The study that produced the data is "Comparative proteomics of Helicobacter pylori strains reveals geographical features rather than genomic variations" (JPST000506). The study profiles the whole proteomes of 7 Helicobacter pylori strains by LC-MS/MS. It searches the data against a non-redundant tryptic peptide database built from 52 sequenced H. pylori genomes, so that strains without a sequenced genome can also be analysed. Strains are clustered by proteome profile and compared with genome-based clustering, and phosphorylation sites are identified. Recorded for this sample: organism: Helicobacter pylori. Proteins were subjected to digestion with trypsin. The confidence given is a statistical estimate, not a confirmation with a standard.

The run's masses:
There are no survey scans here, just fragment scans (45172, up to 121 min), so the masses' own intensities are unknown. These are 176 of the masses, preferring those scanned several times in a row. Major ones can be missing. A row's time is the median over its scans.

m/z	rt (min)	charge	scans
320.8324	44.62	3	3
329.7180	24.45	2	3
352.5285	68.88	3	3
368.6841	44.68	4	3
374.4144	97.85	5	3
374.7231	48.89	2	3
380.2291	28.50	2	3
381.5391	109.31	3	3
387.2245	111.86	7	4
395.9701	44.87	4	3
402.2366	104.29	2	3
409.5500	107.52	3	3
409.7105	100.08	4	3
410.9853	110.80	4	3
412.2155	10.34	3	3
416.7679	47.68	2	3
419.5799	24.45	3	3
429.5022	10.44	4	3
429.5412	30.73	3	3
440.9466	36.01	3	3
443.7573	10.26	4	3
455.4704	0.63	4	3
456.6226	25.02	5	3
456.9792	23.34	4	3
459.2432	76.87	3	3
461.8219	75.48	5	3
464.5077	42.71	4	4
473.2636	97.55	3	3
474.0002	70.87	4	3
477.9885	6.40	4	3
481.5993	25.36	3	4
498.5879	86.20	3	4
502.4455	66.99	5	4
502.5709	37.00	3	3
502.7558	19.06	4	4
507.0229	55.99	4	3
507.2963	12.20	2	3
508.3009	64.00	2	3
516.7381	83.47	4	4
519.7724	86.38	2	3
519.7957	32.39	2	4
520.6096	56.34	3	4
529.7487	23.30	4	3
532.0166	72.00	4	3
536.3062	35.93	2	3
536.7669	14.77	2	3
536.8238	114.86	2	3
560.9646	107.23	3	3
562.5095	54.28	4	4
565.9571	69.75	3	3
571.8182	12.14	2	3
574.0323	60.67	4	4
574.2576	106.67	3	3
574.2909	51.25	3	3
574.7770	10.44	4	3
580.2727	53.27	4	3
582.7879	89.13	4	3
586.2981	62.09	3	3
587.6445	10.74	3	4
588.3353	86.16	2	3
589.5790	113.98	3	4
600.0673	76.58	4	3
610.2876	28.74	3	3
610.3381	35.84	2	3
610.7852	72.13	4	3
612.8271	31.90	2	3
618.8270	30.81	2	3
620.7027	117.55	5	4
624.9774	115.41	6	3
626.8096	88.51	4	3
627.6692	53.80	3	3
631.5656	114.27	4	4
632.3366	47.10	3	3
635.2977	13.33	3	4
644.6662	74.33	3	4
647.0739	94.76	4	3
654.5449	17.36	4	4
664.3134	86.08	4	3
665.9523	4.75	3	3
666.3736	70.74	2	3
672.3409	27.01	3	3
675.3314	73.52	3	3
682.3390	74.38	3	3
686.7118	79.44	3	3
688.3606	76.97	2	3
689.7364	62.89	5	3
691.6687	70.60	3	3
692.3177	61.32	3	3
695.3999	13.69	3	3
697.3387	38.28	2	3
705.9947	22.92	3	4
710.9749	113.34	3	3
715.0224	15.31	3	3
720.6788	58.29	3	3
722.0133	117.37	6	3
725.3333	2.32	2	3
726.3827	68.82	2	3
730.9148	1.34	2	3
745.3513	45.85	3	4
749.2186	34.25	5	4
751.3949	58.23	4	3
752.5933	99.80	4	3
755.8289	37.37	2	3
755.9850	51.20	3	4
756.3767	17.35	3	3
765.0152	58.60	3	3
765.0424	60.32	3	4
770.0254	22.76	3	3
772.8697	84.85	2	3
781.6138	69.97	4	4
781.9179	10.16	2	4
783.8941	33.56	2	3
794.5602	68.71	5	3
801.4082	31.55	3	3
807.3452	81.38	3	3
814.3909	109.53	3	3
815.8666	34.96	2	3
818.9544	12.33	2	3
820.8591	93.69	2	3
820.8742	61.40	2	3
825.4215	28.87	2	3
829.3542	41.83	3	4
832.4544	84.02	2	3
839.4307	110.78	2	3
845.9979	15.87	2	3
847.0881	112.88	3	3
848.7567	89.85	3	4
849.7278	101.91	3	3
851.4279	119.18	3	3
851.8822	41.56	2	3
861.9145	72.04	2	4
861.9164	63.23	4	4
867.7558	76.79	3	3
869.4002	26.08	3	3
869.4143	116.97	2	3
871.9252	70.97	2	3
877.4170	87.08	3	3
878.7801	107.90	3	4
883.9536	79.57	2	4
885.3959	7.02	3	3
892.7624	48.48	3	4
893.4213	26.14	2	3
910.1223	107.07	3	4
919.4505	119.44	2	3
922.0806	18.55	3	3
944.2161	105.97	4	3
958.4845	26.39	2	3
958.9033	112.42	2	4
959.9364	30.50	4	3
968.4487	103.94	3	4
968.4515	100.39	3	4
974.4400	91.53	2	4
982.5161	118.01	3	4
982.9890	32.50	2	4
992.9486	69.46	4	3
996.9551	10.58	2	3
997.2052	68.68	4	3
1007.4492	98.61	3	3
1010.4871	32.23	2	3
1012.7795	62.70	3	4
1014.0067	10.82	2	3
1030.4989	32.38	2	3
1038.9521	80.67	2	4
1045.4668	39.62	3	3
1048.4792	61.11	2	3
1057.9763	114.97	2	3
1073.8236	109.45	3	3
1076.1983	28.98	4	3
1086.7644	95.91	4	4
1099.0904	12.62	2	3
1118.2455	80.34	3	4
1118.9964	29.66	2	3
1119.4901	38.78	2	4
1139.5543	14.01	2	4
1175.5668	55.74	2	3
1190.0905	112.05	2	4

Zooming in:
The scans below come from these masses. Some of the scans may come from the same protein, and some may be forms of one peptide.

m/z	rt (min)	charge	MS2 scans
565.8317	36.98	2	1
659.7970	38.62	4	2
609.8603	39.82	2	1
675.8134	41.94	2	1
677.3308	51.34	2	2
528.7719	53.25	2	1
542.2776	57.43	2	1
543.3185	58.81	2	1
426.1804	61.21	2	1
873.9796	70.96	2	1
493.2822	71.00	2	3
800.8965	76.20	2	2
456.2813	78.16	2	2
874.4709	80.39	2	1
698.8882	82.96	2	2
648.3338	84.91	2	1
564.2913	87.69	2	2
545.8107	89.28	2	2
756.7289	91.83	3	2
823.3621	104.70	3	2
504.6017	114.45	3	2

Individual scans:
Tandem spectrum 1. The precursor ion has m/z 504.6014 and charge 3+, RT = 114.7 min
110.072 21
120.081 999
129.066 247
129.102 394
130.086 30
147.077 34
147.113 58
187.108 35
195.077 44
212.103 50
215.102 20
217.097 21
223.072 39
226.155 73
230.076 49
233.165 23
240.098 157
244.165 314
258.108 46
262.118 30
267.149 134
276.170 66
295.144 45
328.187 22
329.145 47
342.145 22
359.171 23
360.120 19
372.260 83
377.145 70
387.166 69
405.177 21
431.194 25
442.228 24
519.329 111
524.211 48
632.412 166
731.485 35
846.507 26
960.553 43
Possible identities:
#1 EQFFNDVLFKPK, probability 99%
Source protein: ATP-binding protein (C2R72_01065, A0A2T6VW15)
Annotation: 120.08 = immonium F | 129.10 = y1-H2O | 244.17 = y2 | 632.41 = y5 | 240.10 = b2-H2O | 267.15 = FF-CO internal | 519.33 = y4 | 372.26 = y3 | 226.16 = y2-H2O | 377.15 = FND internal | 387.17 = b3-H2O | 276.17 = FK internal | 147.11 = y1 | 230.08 = ND internal | 524.21 = FFND internal | 329.15 = NDV internal | 258.11 = b2 | 295.14 = FF internal | 960.55 = y8 | 731.49 = y6 | 187.11 = DV-CO internal | 130.09 = y1-NH3 | 262.12 = FN internal | 846.51 = y7 | 442.23 = NDVL internal | 328.19 = DVL internal | 405.18 = b3 | 215.10 = DV internal

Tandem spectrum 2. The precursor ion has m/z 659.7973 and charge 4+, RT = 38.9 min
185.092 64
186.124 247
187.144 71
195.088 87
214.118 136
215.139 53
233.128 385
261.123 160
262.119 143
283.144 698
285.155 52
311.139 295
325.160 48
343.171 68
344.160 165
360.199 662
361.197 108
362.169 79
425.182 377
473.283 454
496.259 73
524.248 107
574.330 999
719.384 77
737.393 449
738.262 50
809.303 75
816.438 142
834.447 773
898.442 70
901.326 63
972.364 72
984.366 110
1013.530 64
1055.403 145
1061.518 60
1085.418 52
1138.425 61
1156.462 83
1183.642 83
Possible identities:
#1 YFNVAGAC(+57.02)MH(+57.02)NDYTTPYTLGQR, probability 20%
#2 YFNVAGAC(+57.02)M(+57.02)HNDYTTPYTLGQR, probability 10%
#3 YFNVAGAC(+57.02)MHND(+57.02)YTTPYTLGQR, probability 5%
#4 none of these, probability 65%
These differ only in where the modification sits.
Source protein: UDP-glucose 4-epimerase (AM496_02940, A0ABD4B601), if the peptide is right
Annotation for the first candidate: 574.33 = y5 | 834.45 = y7 | 283.14 = a2 | 360.20 = y3 | 473.28 = y4 | 737.39 = y6 | 233.13 = PY-CO internal | 425.18 = b3 | 311.14 = b2 | 186.12 = NV-CO internal | 344.16 = TPY-H2O internal | 261.12 = PY internal | 262.12 = FN internal | 816.44 = y7-H2O | 214.12 = NV internal | 361.20 = y3 13C | 524.25 = b4 | 362.17 = TPY internal | 719.38 = y6-H2O | 496.26 = a4 | 187.14 = TL-CO internal | 343.17 = y3-NH3 | 215.14 = TL internal | 285.16 = NVA internal

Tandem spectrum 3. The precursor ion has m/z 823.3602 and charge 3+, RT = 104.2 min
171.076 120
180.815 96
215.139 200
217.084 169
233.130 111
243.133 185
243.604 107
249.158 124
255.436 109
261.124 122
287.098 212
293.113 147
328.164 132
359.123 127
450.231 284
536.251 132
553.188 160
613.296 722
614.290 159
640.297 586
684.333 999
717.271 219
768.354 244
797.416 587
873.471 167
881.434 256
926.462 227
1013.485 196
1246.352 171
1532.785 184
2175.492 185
Possible identities:
#1 QDDQTEPTFYETSELAYSSTR, probability 90%
Source protein: Competence protein (HG562_07560, A0AAE7P6A4)
Annotation: 684.33 = y6 | 613.30 = y5 | 797.42 = y7 | 450.23 = y4 | 768.35 = y13-H2O++ | 926.46 = y8 | 717.27 = b6 | 215.14 = EL-CO internal | 1013.49 = y9 | 243.13 = EL internal | 217.08 = SE internal | 614.29 = y5 13C | 293.11 = YE internal | 359.12 = b3

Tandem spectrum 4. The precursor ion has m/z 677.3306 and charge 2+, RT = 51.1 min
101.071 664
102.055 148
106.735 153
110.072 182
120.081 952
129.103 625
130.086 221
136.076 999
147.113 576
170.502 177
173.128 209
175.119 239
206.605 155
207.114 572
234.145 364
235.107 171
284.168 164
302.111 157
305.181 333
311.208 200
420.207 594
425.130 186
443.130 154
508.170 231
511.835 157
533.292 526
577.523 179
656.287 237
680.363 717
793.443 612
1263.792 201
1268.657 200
Possible identities:
#1 QDDTTLFIDASK, probability 99%
Source protein: site-specific DNA-methyltransferase (adenine-specific) (BIZ48_03595, A0A1Q9J9G4)
Annotation: 120.08 = immonium F | 680.36 = y6 | 101.07 = a1 | 129.10 = y1-H2O | 793.44 = y7 | 420.21 = y4 | 147.11 = y1 | 533.29 = y5 | 234.15 = y2 | 305.18 = y3 | 656.29 = b6-H2O | 130.09 = y1-NH3

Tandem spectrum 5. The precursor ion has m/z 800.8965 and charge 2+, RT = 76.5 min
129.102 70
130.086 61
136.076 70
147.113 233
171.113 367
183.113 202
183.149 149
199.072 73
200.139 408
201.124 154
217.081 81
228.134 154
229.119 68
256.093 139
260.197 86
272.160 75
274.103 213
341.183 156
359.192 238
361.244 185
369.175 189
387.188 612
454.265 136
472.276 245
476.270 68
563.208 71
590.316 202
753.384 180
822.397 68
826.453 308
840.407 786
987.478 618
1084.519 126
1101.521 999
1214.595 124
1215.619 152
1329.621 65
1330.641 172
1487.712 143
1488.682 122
Possible identities:
#1 IGTDINFSYNDTIK, probability 99%
Source protein: Flagellar protein FlaG (AA977_03500, A0A1A9HE81)
Annotation: 1101.52 = y9 | 840.41 = y7 | 987.48 = y8 | 387.19 = b4 | 200.14 = IN-CO internal | 171.11 = b2 | 359.19 = a4 | 147.11 = y1 | 274.10 = GTD internal | 590.32 = y5 | 369.18 = b4-H2O | 361.24 = y3 | 753.38 = y6 | 201.12 = DI-CO internal | 228.13 = IN internal | 1215.62 = y10 13C | 1487.71 = y13 | 256.09 = GTD-H2O internal | 1214.60 = y10 | 260.20 = y2 | 217.08 = TD internal | 272.16 = b3 | 199.07 = TD-H2O internal | 129.10 = y1-H2O | 136.08 = immonium Y | 229.12 = DI internal | 822.40 = y7-H2O | 476.27 = y4 | 1329.62 = y11 | 130.09 = y1-NH3

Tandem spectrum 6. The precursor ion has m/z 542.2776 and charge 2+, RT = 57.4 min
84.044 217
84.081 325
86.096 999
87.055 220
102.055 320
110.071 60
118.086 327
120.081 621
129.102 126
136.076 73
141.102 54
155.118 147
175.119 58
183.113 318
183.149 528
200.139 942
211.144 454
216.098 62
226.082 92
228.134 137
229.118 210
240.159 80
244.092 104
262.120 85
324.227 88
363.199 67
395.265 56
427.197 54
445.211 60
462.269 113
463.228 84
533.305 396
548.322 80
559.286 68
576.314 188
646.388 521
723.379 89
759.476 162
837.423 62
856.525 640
Possible identities:
#1 KGNYLFNEV, probability 99%
Source protein: Competence protein (HG562_07560, A0AAE7P6A4)
Annotation: 86.10 = immonium L/I | 120.08 = immonium F | 118.09 = y1 | 84.08 = immonium K-NH3 | 102.06 = immonium E | 87.06 = immonium N | 84.04 = immonium E-H2O | 229.12 = y2-H2O | 576.31 = b5 | 723.38 = b6 | 463.23 = b4 | 548.32 = a5 | 136.08 = immonium Y | 559.29 = b5-NH3 | 837.42 = b7 | 445.21 = b4-H2O

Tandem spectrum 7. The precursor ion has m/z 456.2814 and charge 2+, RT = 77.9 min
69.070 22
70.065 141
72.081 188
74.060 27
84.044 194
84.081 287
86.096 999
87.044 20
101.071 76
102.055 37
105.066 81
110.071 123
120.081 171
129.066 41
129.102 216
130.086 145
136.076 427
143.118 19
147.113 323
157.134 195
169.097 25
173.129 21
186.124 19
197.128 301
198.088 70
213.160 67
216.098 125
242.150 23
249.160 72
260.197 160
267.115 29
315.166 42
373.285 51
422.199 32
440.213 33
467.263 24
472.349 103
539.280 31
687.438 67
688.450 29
Possible identities:
#1 (-17.03)-QISQVILK, probability 99%
Source protein: ParA family protein (C2842_05880, A0A1V3B7N9)
Annotation: 86.10 = immonium L/I | 147.11 = y1 | 197.13 = a2 | 84.08 = immonium K-NH3 | 129.10 = y1-H2O | 84.04 = a1 | 72.08 = immonium V | 260.20 = y2 | 130.09 = y1-NH3 | 216.10 = SQ internal | 472.35 = y4 | 101.07 = immonium Q | 198.09 = SQ-H2O internal | 213.16 = VI internal | 687.44 = y6 | 373.29 = y3 | 315.17 = SQV internal | 440.21 = b4 | 422.20 = b4-H2O | 539.28 = b5 | 688.45 = y6 13C

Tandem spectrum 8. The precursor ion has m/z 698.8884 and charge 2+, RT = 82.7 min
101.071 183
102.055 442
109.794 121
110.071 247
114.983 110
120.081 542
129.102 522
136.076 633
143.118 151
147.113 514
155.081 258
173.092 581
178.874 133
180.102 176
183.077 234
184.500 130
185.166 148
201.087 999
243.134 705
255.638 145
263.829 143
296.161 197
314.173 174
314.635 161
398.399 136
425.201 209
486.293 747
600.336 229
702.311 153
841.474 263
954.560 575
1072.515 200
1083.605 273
Possible identities:
#1 EALEILQNPEIK, probability 99%
Source protein: YifB family Mg chelatase-like AAA ATPase (RGC53_02545, A0AAW8XEB4)
Annotation: 201.09 = b2 | 486.29 = y4 | 243.13 = LE internal | 173.09 = a2 | 954.56 = y8 | 129.10 = y1-H2O | 147.11 = y1 | 102.06 = a1 | 1083.61 = y9 | 841.47 = y7 | 183.08 = b2-H2O | 600.34 = y5 | 425.20 = b4-H2O | 296.16 = b3-H2O | 101.07 = immonium Q | 314.17 = b3

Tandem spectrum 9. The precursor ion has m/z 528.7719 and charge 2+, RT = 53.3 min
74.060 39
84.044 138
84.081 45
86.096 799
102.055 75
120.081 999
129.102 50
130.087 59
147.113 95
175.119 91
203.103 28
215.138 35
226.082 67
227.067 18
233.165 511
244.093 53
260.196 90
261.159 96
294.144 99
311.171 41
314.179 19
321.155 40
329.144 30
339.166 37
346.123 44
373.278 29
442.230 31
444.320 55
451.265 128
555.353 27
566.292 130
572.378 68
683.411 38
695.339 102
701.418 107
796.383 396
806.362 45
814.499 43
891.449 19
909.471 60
Possible identities:
#1 FLTEDLYR, probability 99%
Source protein: TonB-dependent receptor family protein (F7218_04630, A0A7K1P0Z6)
Annotation: 120.08 = immonium F | 86.10 = immonium L/I | 233.17 = a2 | 796.38 = y6 | 84.04 = immonium E-H2O | 566.29 = y4 | 451.27 = y3 | 695.34 = y5 | 261.16 = b2 | 175.12 = y1 | 102.06 = immonium E | 909.47 = y7 | 346.12 = TED internal | 321.16 = y2-NH3 | 74.06 = immonium T | 339.17 = y5-H2O++ | 215.14 = LT internal | 891.45 = y7-H2O

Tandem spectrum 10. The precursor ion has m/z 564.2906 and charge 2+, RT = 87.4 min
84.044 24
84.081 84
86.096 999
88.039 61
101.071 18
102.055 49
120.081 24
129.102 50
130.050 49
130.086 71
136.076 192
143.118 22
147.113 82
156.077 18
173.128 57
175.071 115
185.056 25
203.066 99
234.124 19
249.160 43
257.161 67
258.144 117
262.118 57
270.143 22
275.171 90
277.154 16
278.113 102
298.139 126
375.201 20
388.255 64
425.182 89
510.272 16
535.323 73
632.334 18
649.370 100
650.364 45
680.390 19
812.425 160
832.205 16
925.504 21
Possible identities:
#1 DSLYNFIQK, probability 99%
Source protein: Aminodeoxyfutalosine synthase (mqnE_1, A0AAD1G3H0)
Annotation: 86.10 = immonium L/I | 136.08 = immonium Y | 812.43 = y6 | 298.14 = b3-H2O | 258.14 = y2-NH3 | 175.07 = a2 | 278.11 = YN internal | 649.37 = y5 | 203.07 = b2 | 275.17 = y2 | 425.18 = YNF internal | 84.08 = immonium K-NH3 | 147.11 = y1 | 535.32 = y4 | 130.09 = y1-NH3 | 257.16 = y2-H2O | 388.26 = y3 | 88.04 = a1 | 262.12 = NF internal | 129.10 = y1-H2O | 650.36 = y5 13C | 249.16 = LY-CO internal | 185.06 = b2-H2O | 120.08 = immonium F | 84.04 = immonium Q-NH3 | 925.50 = y7 | 375.20 = NFI internal | 234.12 = NF-CO internal | 101.07 = immonium Q | 632.33 = y5-NH3 | 277.15 = LY internal

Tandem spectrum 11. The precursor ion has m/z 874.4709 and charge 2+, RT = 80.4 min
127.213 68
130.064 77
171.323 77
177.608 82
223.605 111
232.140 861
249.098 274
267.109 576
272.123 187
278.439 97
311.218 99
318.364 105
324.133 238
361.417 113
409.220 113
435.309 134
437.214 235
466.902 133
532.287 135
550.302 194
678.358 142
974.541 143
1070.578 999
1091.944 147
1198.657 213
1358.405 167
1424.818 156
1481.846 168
Possible identities:
#1 EHGLLQPVLVVSEN(+0.98)GR, probability 85%
#2 none of these, probability 15%
Source protein: ParB/RepB/Spo0J family partition protein (EC574_07575, A0A438ZE14)
Annotation: 1070.58 = y10 | 232.14 = y2 | 267.11 = b2 | 249.10 = b2-H2O | 324.13 = b3 | 437.21 = b4 | 1198.66 = y11 | 550.30 = b5 | 1481.85 = y14 | 1424.82 = y13 | 678.36 = b6 | 532.29 = b5-H2O | 409.22 = a4

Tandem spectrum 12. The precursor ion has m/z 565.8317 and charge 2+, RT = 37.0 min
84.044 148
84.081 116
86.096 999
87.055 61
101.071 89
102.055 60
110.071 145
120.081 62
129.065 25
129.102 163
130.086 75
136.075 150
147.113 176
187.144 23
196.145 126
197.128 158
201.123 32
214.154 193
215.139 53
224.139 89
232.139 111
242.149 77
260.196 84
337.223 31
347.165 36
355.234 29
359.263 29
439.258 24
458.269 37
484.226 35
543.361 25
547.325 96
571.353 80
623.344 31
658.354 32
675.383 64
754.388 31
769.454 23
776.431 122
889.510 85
Possible identities:
#1 QLITQGMVLK, probability 99%
Source protein: Leucine--tRNA ligase (leuS, Q9ZJ63)
Annotation: 86.10 = immonium L/I | 214.15 = a2 | 147.11 = y1 | 129.10 = y1-H2O | 197.13 = IT-H2O internal | 84.04 = immonium Q-NH3 | 776.43 = y7 | 84.08 = immonium K-NH3 | 547.33 = y5 | 224.14 = b2-H2O | 101.07 = a1 | 889.51 = y8 | 260.20 = y2 | 242.15 = b2 | 130.09 = y1-NH3 | 675.38 = y6 | 215.14 = IT internal | 658.35 = y6-NH3 | 337.22 = b3-H2O | 623.34 = b6-H2O | 754.39 = b7-H2O | 355.23 = b3 | 359.26 = y3 | 439.26 = b4-NH3 | 187.14 = IT-CO internal

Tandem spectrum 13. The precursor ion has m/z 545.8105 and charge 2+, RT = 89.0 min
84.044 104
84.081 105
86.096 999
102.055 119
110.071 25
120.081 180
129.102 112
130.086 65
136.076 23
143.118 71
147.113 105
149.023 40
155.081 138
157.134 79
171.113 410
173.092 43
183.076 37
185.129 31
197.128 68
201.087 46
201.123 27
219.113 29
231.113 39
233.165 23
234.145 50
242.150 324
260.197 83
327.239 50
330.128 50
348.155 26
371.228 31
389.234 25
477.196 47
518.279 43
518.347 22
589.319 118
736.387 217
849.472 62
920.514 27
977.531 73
Possible identities:
#1 LGALFAEELK, probability 99%
Source protein: Large ribosomal subunit protein uL18 (rplR, P56043)
Annotation: 86.10 = immonium L/I | 171.11 = b2 | 242.15 = b3 | 736.39 = y6 | 120.08 = immonium F | 102.06 = immonium E | 589.32 = y5 | 129.10 = y1-H2O | 84.08 = immonium K-NH3 | 147.11 = y1 | 84.04 = immonium E-H2O | 260.20 = y2 | 157.13 = AL-CO internal | 977.53 = y9 | 143.12 = a2 | 130.09 = y1-NH3 | 849.47 = y7 | 330.13 = AEE internal | 477.20 = FAEE internal | 201.09 = AE internal | 173.09 = AE-CO internal | 518.28 = y4 | 183.08 = AE-H2O internal | 185.13 = AL internal | 371.23 = y3-H2O | 219.11 = FA internal | 920.51 = y8 | 348.16 = FAE internal

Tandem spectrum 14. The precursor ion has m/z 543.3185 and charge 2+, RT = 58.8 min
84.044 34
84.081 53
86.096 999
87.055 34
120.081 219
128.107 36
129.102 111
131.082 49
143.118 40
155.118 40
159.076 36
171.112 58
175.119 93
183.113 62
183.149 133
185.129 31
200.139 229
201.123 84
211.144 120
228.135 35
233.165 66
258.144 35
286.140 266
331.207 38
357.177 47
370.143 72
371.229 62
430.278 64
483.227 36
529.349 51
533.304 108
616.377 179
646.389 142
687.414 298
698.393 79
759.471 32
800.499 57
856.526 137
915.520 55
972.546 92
Possible identities:
#1 IGDIASVVGVR, probability 99%
Source protein: Flagellar P-ring protein (flgI, O25028)
Annotation: 86.10 = immonium L/I | 687.41 = y7 | 286.14 = b3 | 616.38 = y6 | 175.12 = y1 | 972.55 = y10 | 430.28 = y4 | 371.23 = IASV internal | 171.11 = b2 | 800.50 = y8 | 915.52 = y9 | 529.35 = y5 | 131.08 = AS-CO internal | 357.18 = GDIA internal | 143.12 = a2 | 331.21 = y3 | 159.08 = AS internal | 258.14 = a3 | 185.13 = IA internal

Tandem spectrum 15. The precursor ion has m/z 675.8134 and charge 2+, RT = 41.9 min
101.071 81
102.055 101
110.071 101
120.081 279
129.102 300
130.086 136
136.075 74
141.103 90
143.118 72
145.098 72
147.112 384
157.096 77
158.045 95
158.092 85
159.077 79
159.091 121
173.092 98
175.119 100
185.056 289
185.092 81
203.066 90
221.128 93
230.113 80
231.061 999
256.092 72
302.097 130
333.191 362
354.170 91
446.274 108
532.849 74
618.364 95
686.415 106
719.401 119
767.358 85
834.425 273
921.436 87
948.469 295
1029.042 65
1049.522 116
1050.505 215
Possible identities: not identified

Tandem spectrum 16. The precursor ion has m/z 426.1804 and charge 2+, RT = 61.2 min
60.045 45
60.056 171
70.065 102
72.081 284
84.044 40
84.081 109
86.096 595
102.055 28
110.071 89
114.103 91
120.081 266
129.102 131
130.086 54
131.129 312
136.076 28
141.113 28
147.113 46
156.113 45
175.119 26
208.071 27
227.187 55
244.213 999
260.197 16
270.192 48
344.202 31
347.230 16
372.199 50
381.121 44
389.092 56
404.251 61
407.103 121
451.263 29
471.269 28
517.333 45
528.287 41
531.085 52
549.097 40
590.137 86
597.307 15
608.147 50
Possible identities:
#1 ENQAFDQ, probability 60%
#2 none of these, probability 40%
Source protein: Leucine--tRNA ligase (leuS, Q9ZJ63), if the peptide is right
Annotation: 120.08 = immonium F | 84.04 = immonium E-H2O | 102.06 = a1

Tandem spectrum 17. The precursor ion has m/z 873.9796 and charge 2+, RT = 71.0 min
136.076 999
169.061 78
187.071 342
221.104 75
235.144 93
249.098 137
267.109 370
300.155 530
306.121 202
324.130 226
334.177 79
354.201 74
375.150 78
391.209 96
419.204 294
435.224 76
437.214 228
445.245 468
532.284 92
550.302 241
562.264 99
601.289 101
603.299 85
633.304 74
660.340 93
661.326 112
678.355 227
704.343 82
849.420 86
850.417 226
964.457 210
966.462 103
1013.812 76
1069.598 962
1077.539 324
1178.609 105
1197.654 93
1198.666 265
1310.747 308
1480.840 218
Compared with scan 11, this peptide measures about 0.98 Da lighter. Shared peaks include scan 11's b2, b3, b4, b5 and b6. Moved by the same mass: that scan's y10 to 1069.60, y11 to 1197.65, y14 to 1480.84.
Possible identities:
#1 EHGLLQPVLVVSENGR, probability 90%
Source protein: ParB/RepB/Spo0J family partition protein (EC574_07575, A0A438ZE14)
Annotation: 1069.60 = y10 | 267.11 = b2 | 1310.75 = y12 | 419.20 = b4-H2O | 550.30 = b5 | 437.21 = b4 | 678.36 = b6 | 324.13 = b3 | 1480.84 = y14 | 306.12 = b3-H2O | 249.10 = b2-H2O | 661.33 = y6 | 562.26 = y5 | 1197.65 = y11 | 660.34 = b6-H2O | 532.28 = b5-H2O

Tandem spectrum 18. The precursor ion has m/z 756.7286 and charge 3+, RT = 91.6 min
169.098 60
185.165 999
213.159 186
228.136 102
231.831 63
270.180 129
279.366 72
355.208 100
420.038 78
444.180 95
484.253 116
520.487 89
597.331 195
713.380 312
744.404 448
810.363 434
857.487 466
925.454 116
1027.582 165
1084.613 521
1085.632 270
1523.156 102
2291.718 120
Possible identities:
#1 VINKEEPDC(+57.02)VGGILFLEHAK, probability 99%
Source protein: a variant or close relative of Oxidoreductase (B0X64_08075, A0A2A6YLP3)
Annotation: 185.17 = a2 | 1084.61 = y10 | 857.49 = y7 | 744.40 = y6 | 713.38 = b6 | 1085.63 = y10 13C | 597.33 = y5 | 213.16 = b2 | 1027.58 = y9 | 925.45 = b8 | 484.25 = y4 | 228.14 = IN internal | 355.21 = y3

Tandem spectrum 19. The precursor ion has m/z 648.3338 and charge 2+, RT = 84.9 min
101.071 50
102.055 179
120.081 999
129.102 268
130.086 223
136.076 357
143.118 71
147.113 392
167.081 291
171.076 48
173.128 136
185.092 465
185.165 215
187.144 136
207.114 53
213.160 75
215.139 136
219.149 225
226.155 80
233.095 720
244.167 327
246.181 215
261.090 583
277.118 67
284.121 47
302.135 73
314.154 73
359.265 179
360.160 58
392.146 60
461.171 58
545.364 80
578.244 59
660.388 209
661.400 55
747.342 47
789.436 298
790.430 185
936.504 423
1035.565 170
Possible identities:
#1 EMVFEDSVIVK, probability 99%
Source protein: ATP-binding protein (C2R72_01065, A0A2T6VW15)
Annotation: 120.08 = immonium F | 233.10 = a2 | 261.09 = b2 | 936.50 = y8 | 147.11 = y1 | 789.44 = y7 | 129.10 = y1-H2O | 130.09 = y1-NH3 | 246.18 = y2 | 185.17 = VI-CO internal | 660.39 = y6 | 790.43 = y7 13C | 102.06 = a1 | 359.27 = y3 | 1035.57 = y9 | 545.36 = y5 | 213.16 = VI internal | 302.14 = DSV internal | 277.12 = FE internal | 392.15 = FED internal | 360.16 = b3 | 661.40 = y6 13C | 284.12 = DSV-H2O internal

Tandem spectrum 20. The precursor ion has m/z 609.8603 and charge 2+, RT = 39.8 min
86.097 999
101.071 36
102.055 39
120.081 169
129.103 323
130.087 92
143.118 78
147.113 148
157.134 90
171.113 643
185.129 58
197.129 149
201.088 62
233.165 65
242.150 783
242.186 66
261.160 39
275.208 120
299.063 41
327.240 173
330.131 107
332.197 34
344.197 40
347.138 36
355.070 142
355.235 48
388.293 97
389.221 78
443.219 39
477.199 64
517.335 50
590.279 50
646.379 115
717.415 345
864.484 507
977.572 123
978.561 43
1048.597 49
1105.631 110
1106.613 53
Against scan 13, the neutral mass is about 128.10 Da heavier. The peaks in common include scan 13's b2, b3 and y1. Moved by the same mass: scan 13's y2 to 388.29 (y3 here), y4 to 646.38 (y5 here), y5 to 717.42 (y6 here), y6 to 864.48 (y7 here), y7 to 977.57 (y8 here).
Possible identities:
#1 LGALFAEELKK, probability 99%
Source protein: Large ribosomal subunit protein uL18 (rplR, P56043)
Annotation: 86.10 = immonium L/I | 242.15 = b3 | 171.11 = b2 | 864.48 = y7 | 717.42 = y6 | 129.10 = y1-H2O | 327.24 = a4 | 120.08 = immonium F | 147.11 = y1 | 977.57 = y8 | 275.21 = y2 | 646.38 = y5 | 1105.63 = y10 | 330.13 = AEE internal | 388.29 = y3 | 130.09 = y1-NH3 | 157.13 = AL-CO internal | 389.22 = GALF internal | 143.12 = a2 | 242.19 = LK internal | 233.17 = LF-CO internal | 477.20 = FAEE internal | 201.09 = AE internal | 185.13 = AL internal | 517.34 = y4 | 1048.60 = y9 | 355.24 = b4 | 978.56 = y8 13C | 443.22 = AEEL internal | 261.16 = LF internal | 102.06 = immonium E | 332.20 = ALF internal

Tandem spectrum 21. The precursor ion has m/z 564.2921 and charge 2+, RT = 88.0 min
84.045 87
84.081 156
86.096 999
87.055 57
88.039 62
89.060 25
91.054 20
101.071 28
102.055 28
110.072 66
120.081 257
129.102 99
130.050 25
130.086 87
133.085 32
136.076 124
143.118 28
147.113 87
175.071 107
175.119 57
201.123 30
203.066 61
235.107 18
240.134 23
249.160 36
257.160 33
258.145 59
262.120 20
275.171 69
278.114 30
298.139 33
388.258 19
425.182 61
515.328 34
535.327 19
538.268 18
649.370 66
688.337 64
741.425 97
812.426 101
Same precursor as scan 10. Shared peaks include that scan's b2, y1, y2, y3, y4, y5 and y6.
Possible identities:
#1 DSLYNFIQK, probability 99%
Source protein: Aminodeoxyfutalosine synthase (mqnE_1, A0AAD1G3H0)
Annotation: 86.10 = immonium L/I | 120.08 = immonium F | 84.08 = immonium K-NH3 | 136.08 = immonium Y | 175.07 = a2 | 812.43 = y6 | 129.10 = y1-H2O | 84.05 = immonium Q-NH3 | 130.09 = y1-NH3 | 147.11 = y1 | 275.17 = y2 | 649.37 = y5 | 88.04 = a1 | 203.07 = b2 | 425.18 = YNF internal | 258.15 = y2-NH3 | 87.06 = immonium N | 298.14 = b3-H2O | 257.16 = y2-H2O | 278.11 = YN internal | 201.12 = SL internal | 101.07 = immonium Q | 262.12 = NF internal | 535.33 = y4 | 388.26 = y3 | 538.27 = LYNF internal

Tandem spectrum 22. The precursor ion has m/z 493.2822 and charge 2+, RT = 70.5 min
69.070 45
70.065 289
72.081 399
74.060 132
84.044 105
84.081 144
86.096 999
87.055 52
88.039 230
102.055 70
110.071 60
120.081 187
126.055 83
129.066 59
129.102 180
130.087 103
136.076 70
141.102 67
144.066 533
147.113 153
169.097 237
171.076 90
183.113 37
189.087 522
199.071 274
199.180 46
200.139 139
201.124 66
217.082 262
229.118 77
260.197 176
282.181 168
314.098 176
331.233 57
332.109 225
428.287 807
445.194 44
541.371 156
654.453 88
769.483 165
Possible identities:
#1 DTDLIPALK, probability 99%
Source protein: Nuclease (AA973_02285, A0A1A9HAB1)
Annotation: 86.10 = immonium L/I | 428.29 = y4 | 189.09 = a2 | 70.07 = immonium P | 199.07 = b2-H2O | 217.08 = b2 | 169.10 = PA internal | 88.04 = a1 | 332.11 = b3 | 129.10 = y1-H2O | 314.10 = b3-H2O | 260.20 = y2 | 282.18 = IPA internal | 769.48 = y7 | 541.37 = y5 | 147.11 = y1 | 84.08 = immonium K-NH3 | 74.06 = immonium T | 130.09 = y1-NH3 | 654.45 = y6 | 229.12 = DL internal | 141.10 = PA-CO internal | 201.12 = DL-CO internal | 331.23 = y3 | 445.19 = b4

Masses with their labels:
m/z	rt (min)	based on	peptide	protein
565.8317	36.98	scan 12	QLITQGMVLK	leuS
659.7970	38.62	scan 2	YFNVAGAC(+57.02)MH(+57.02)NDYTTPYTLGQR (only a guess)	UDP-glucose 4-epimerase (A0ABD4B601), if the peptide is right
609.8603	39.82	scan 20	LGALFAEELKK	rplR
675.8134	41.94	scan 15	unknown	-
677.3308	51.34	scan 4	QDDTTLFIDASK	site-specific DNA-methyltransferase (adenine-specific) (A0A1Q9J9G4)
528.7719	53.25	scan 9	FLTEDLYR	TonB-dependent receptor family protein (A0A7K1P0Z6)
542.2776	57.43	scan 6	KGNYLFNEV	Competence protein (A0AAE7P6A4)
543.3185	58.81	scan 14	IGDIASVVGVR	flgI
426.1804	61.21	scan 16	ENQAFDQ (uncertain)	leuS, if the peptide is right
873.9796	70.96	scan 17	EHGLLQPVLVVSENGR	ParB/RepB/Spo0J family partition protein (A0A438ZE14)
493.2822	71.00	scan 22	DTDLIPALK	Nuclease (A0A1A9HAB1)
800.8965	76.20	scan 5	IGTDINFSYNDTIK	Flagellar protein FlaG (A0A1A9HE81)
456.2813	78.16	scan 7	(-17.03)-QISQVILK	ParA family protein (A0A1V3B7N9)
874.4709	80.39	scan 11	EHGLLQPVLVVSEN(+0.98)GR	ParB/RepB/Spo0J family partition protein (A0A438ZE14)
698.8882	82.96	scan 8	EALEILQNPEIK	YifB family Mg chelatase-like AAA ATPase (A0AAW8XEB4)
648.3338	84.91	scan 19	EMVFEDSVIVK	ATP-binding protein (A0A2T6VW15)
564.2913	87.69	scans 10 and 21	DSLYNFIQK	Aminodeoxyfutalosine synthase (A0AAD1G3H0)
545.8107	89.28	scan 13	LGALFAEELK	rplR
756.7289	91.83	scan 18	VINKEEPDC(+57.02)VGGILFLEHAK	a variant or close relative of Oxidoreductase (A0A2A6YLP3)
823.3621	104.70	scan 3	QDDQTEPTFYETSELAYSSTR	Competence protein (A0AAE7P6A4)
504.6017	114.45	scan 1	EQFFNDVLFKPK	ATP-binding protein (A0A2T6VW15)

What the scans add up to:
- Scans 1 and 19: 2 peptides of ATP-binding protein (C2R72_01065, A0A2T6VW15). These scans cover residues 67-78 and 240-250 of its 350 residues.
- Scans 3 and 6: 2 peptides of Competence protein (HG562_07560, A0AAE7P6A4). These scans cover residues 369-389 and 469-477 of its 477 residues.
- Scans 13 and 20: 2 peptides of Large ribosomal subunit protein uL18 (rplR, P56043). These scans cover residues 76-86 of its 119 residues.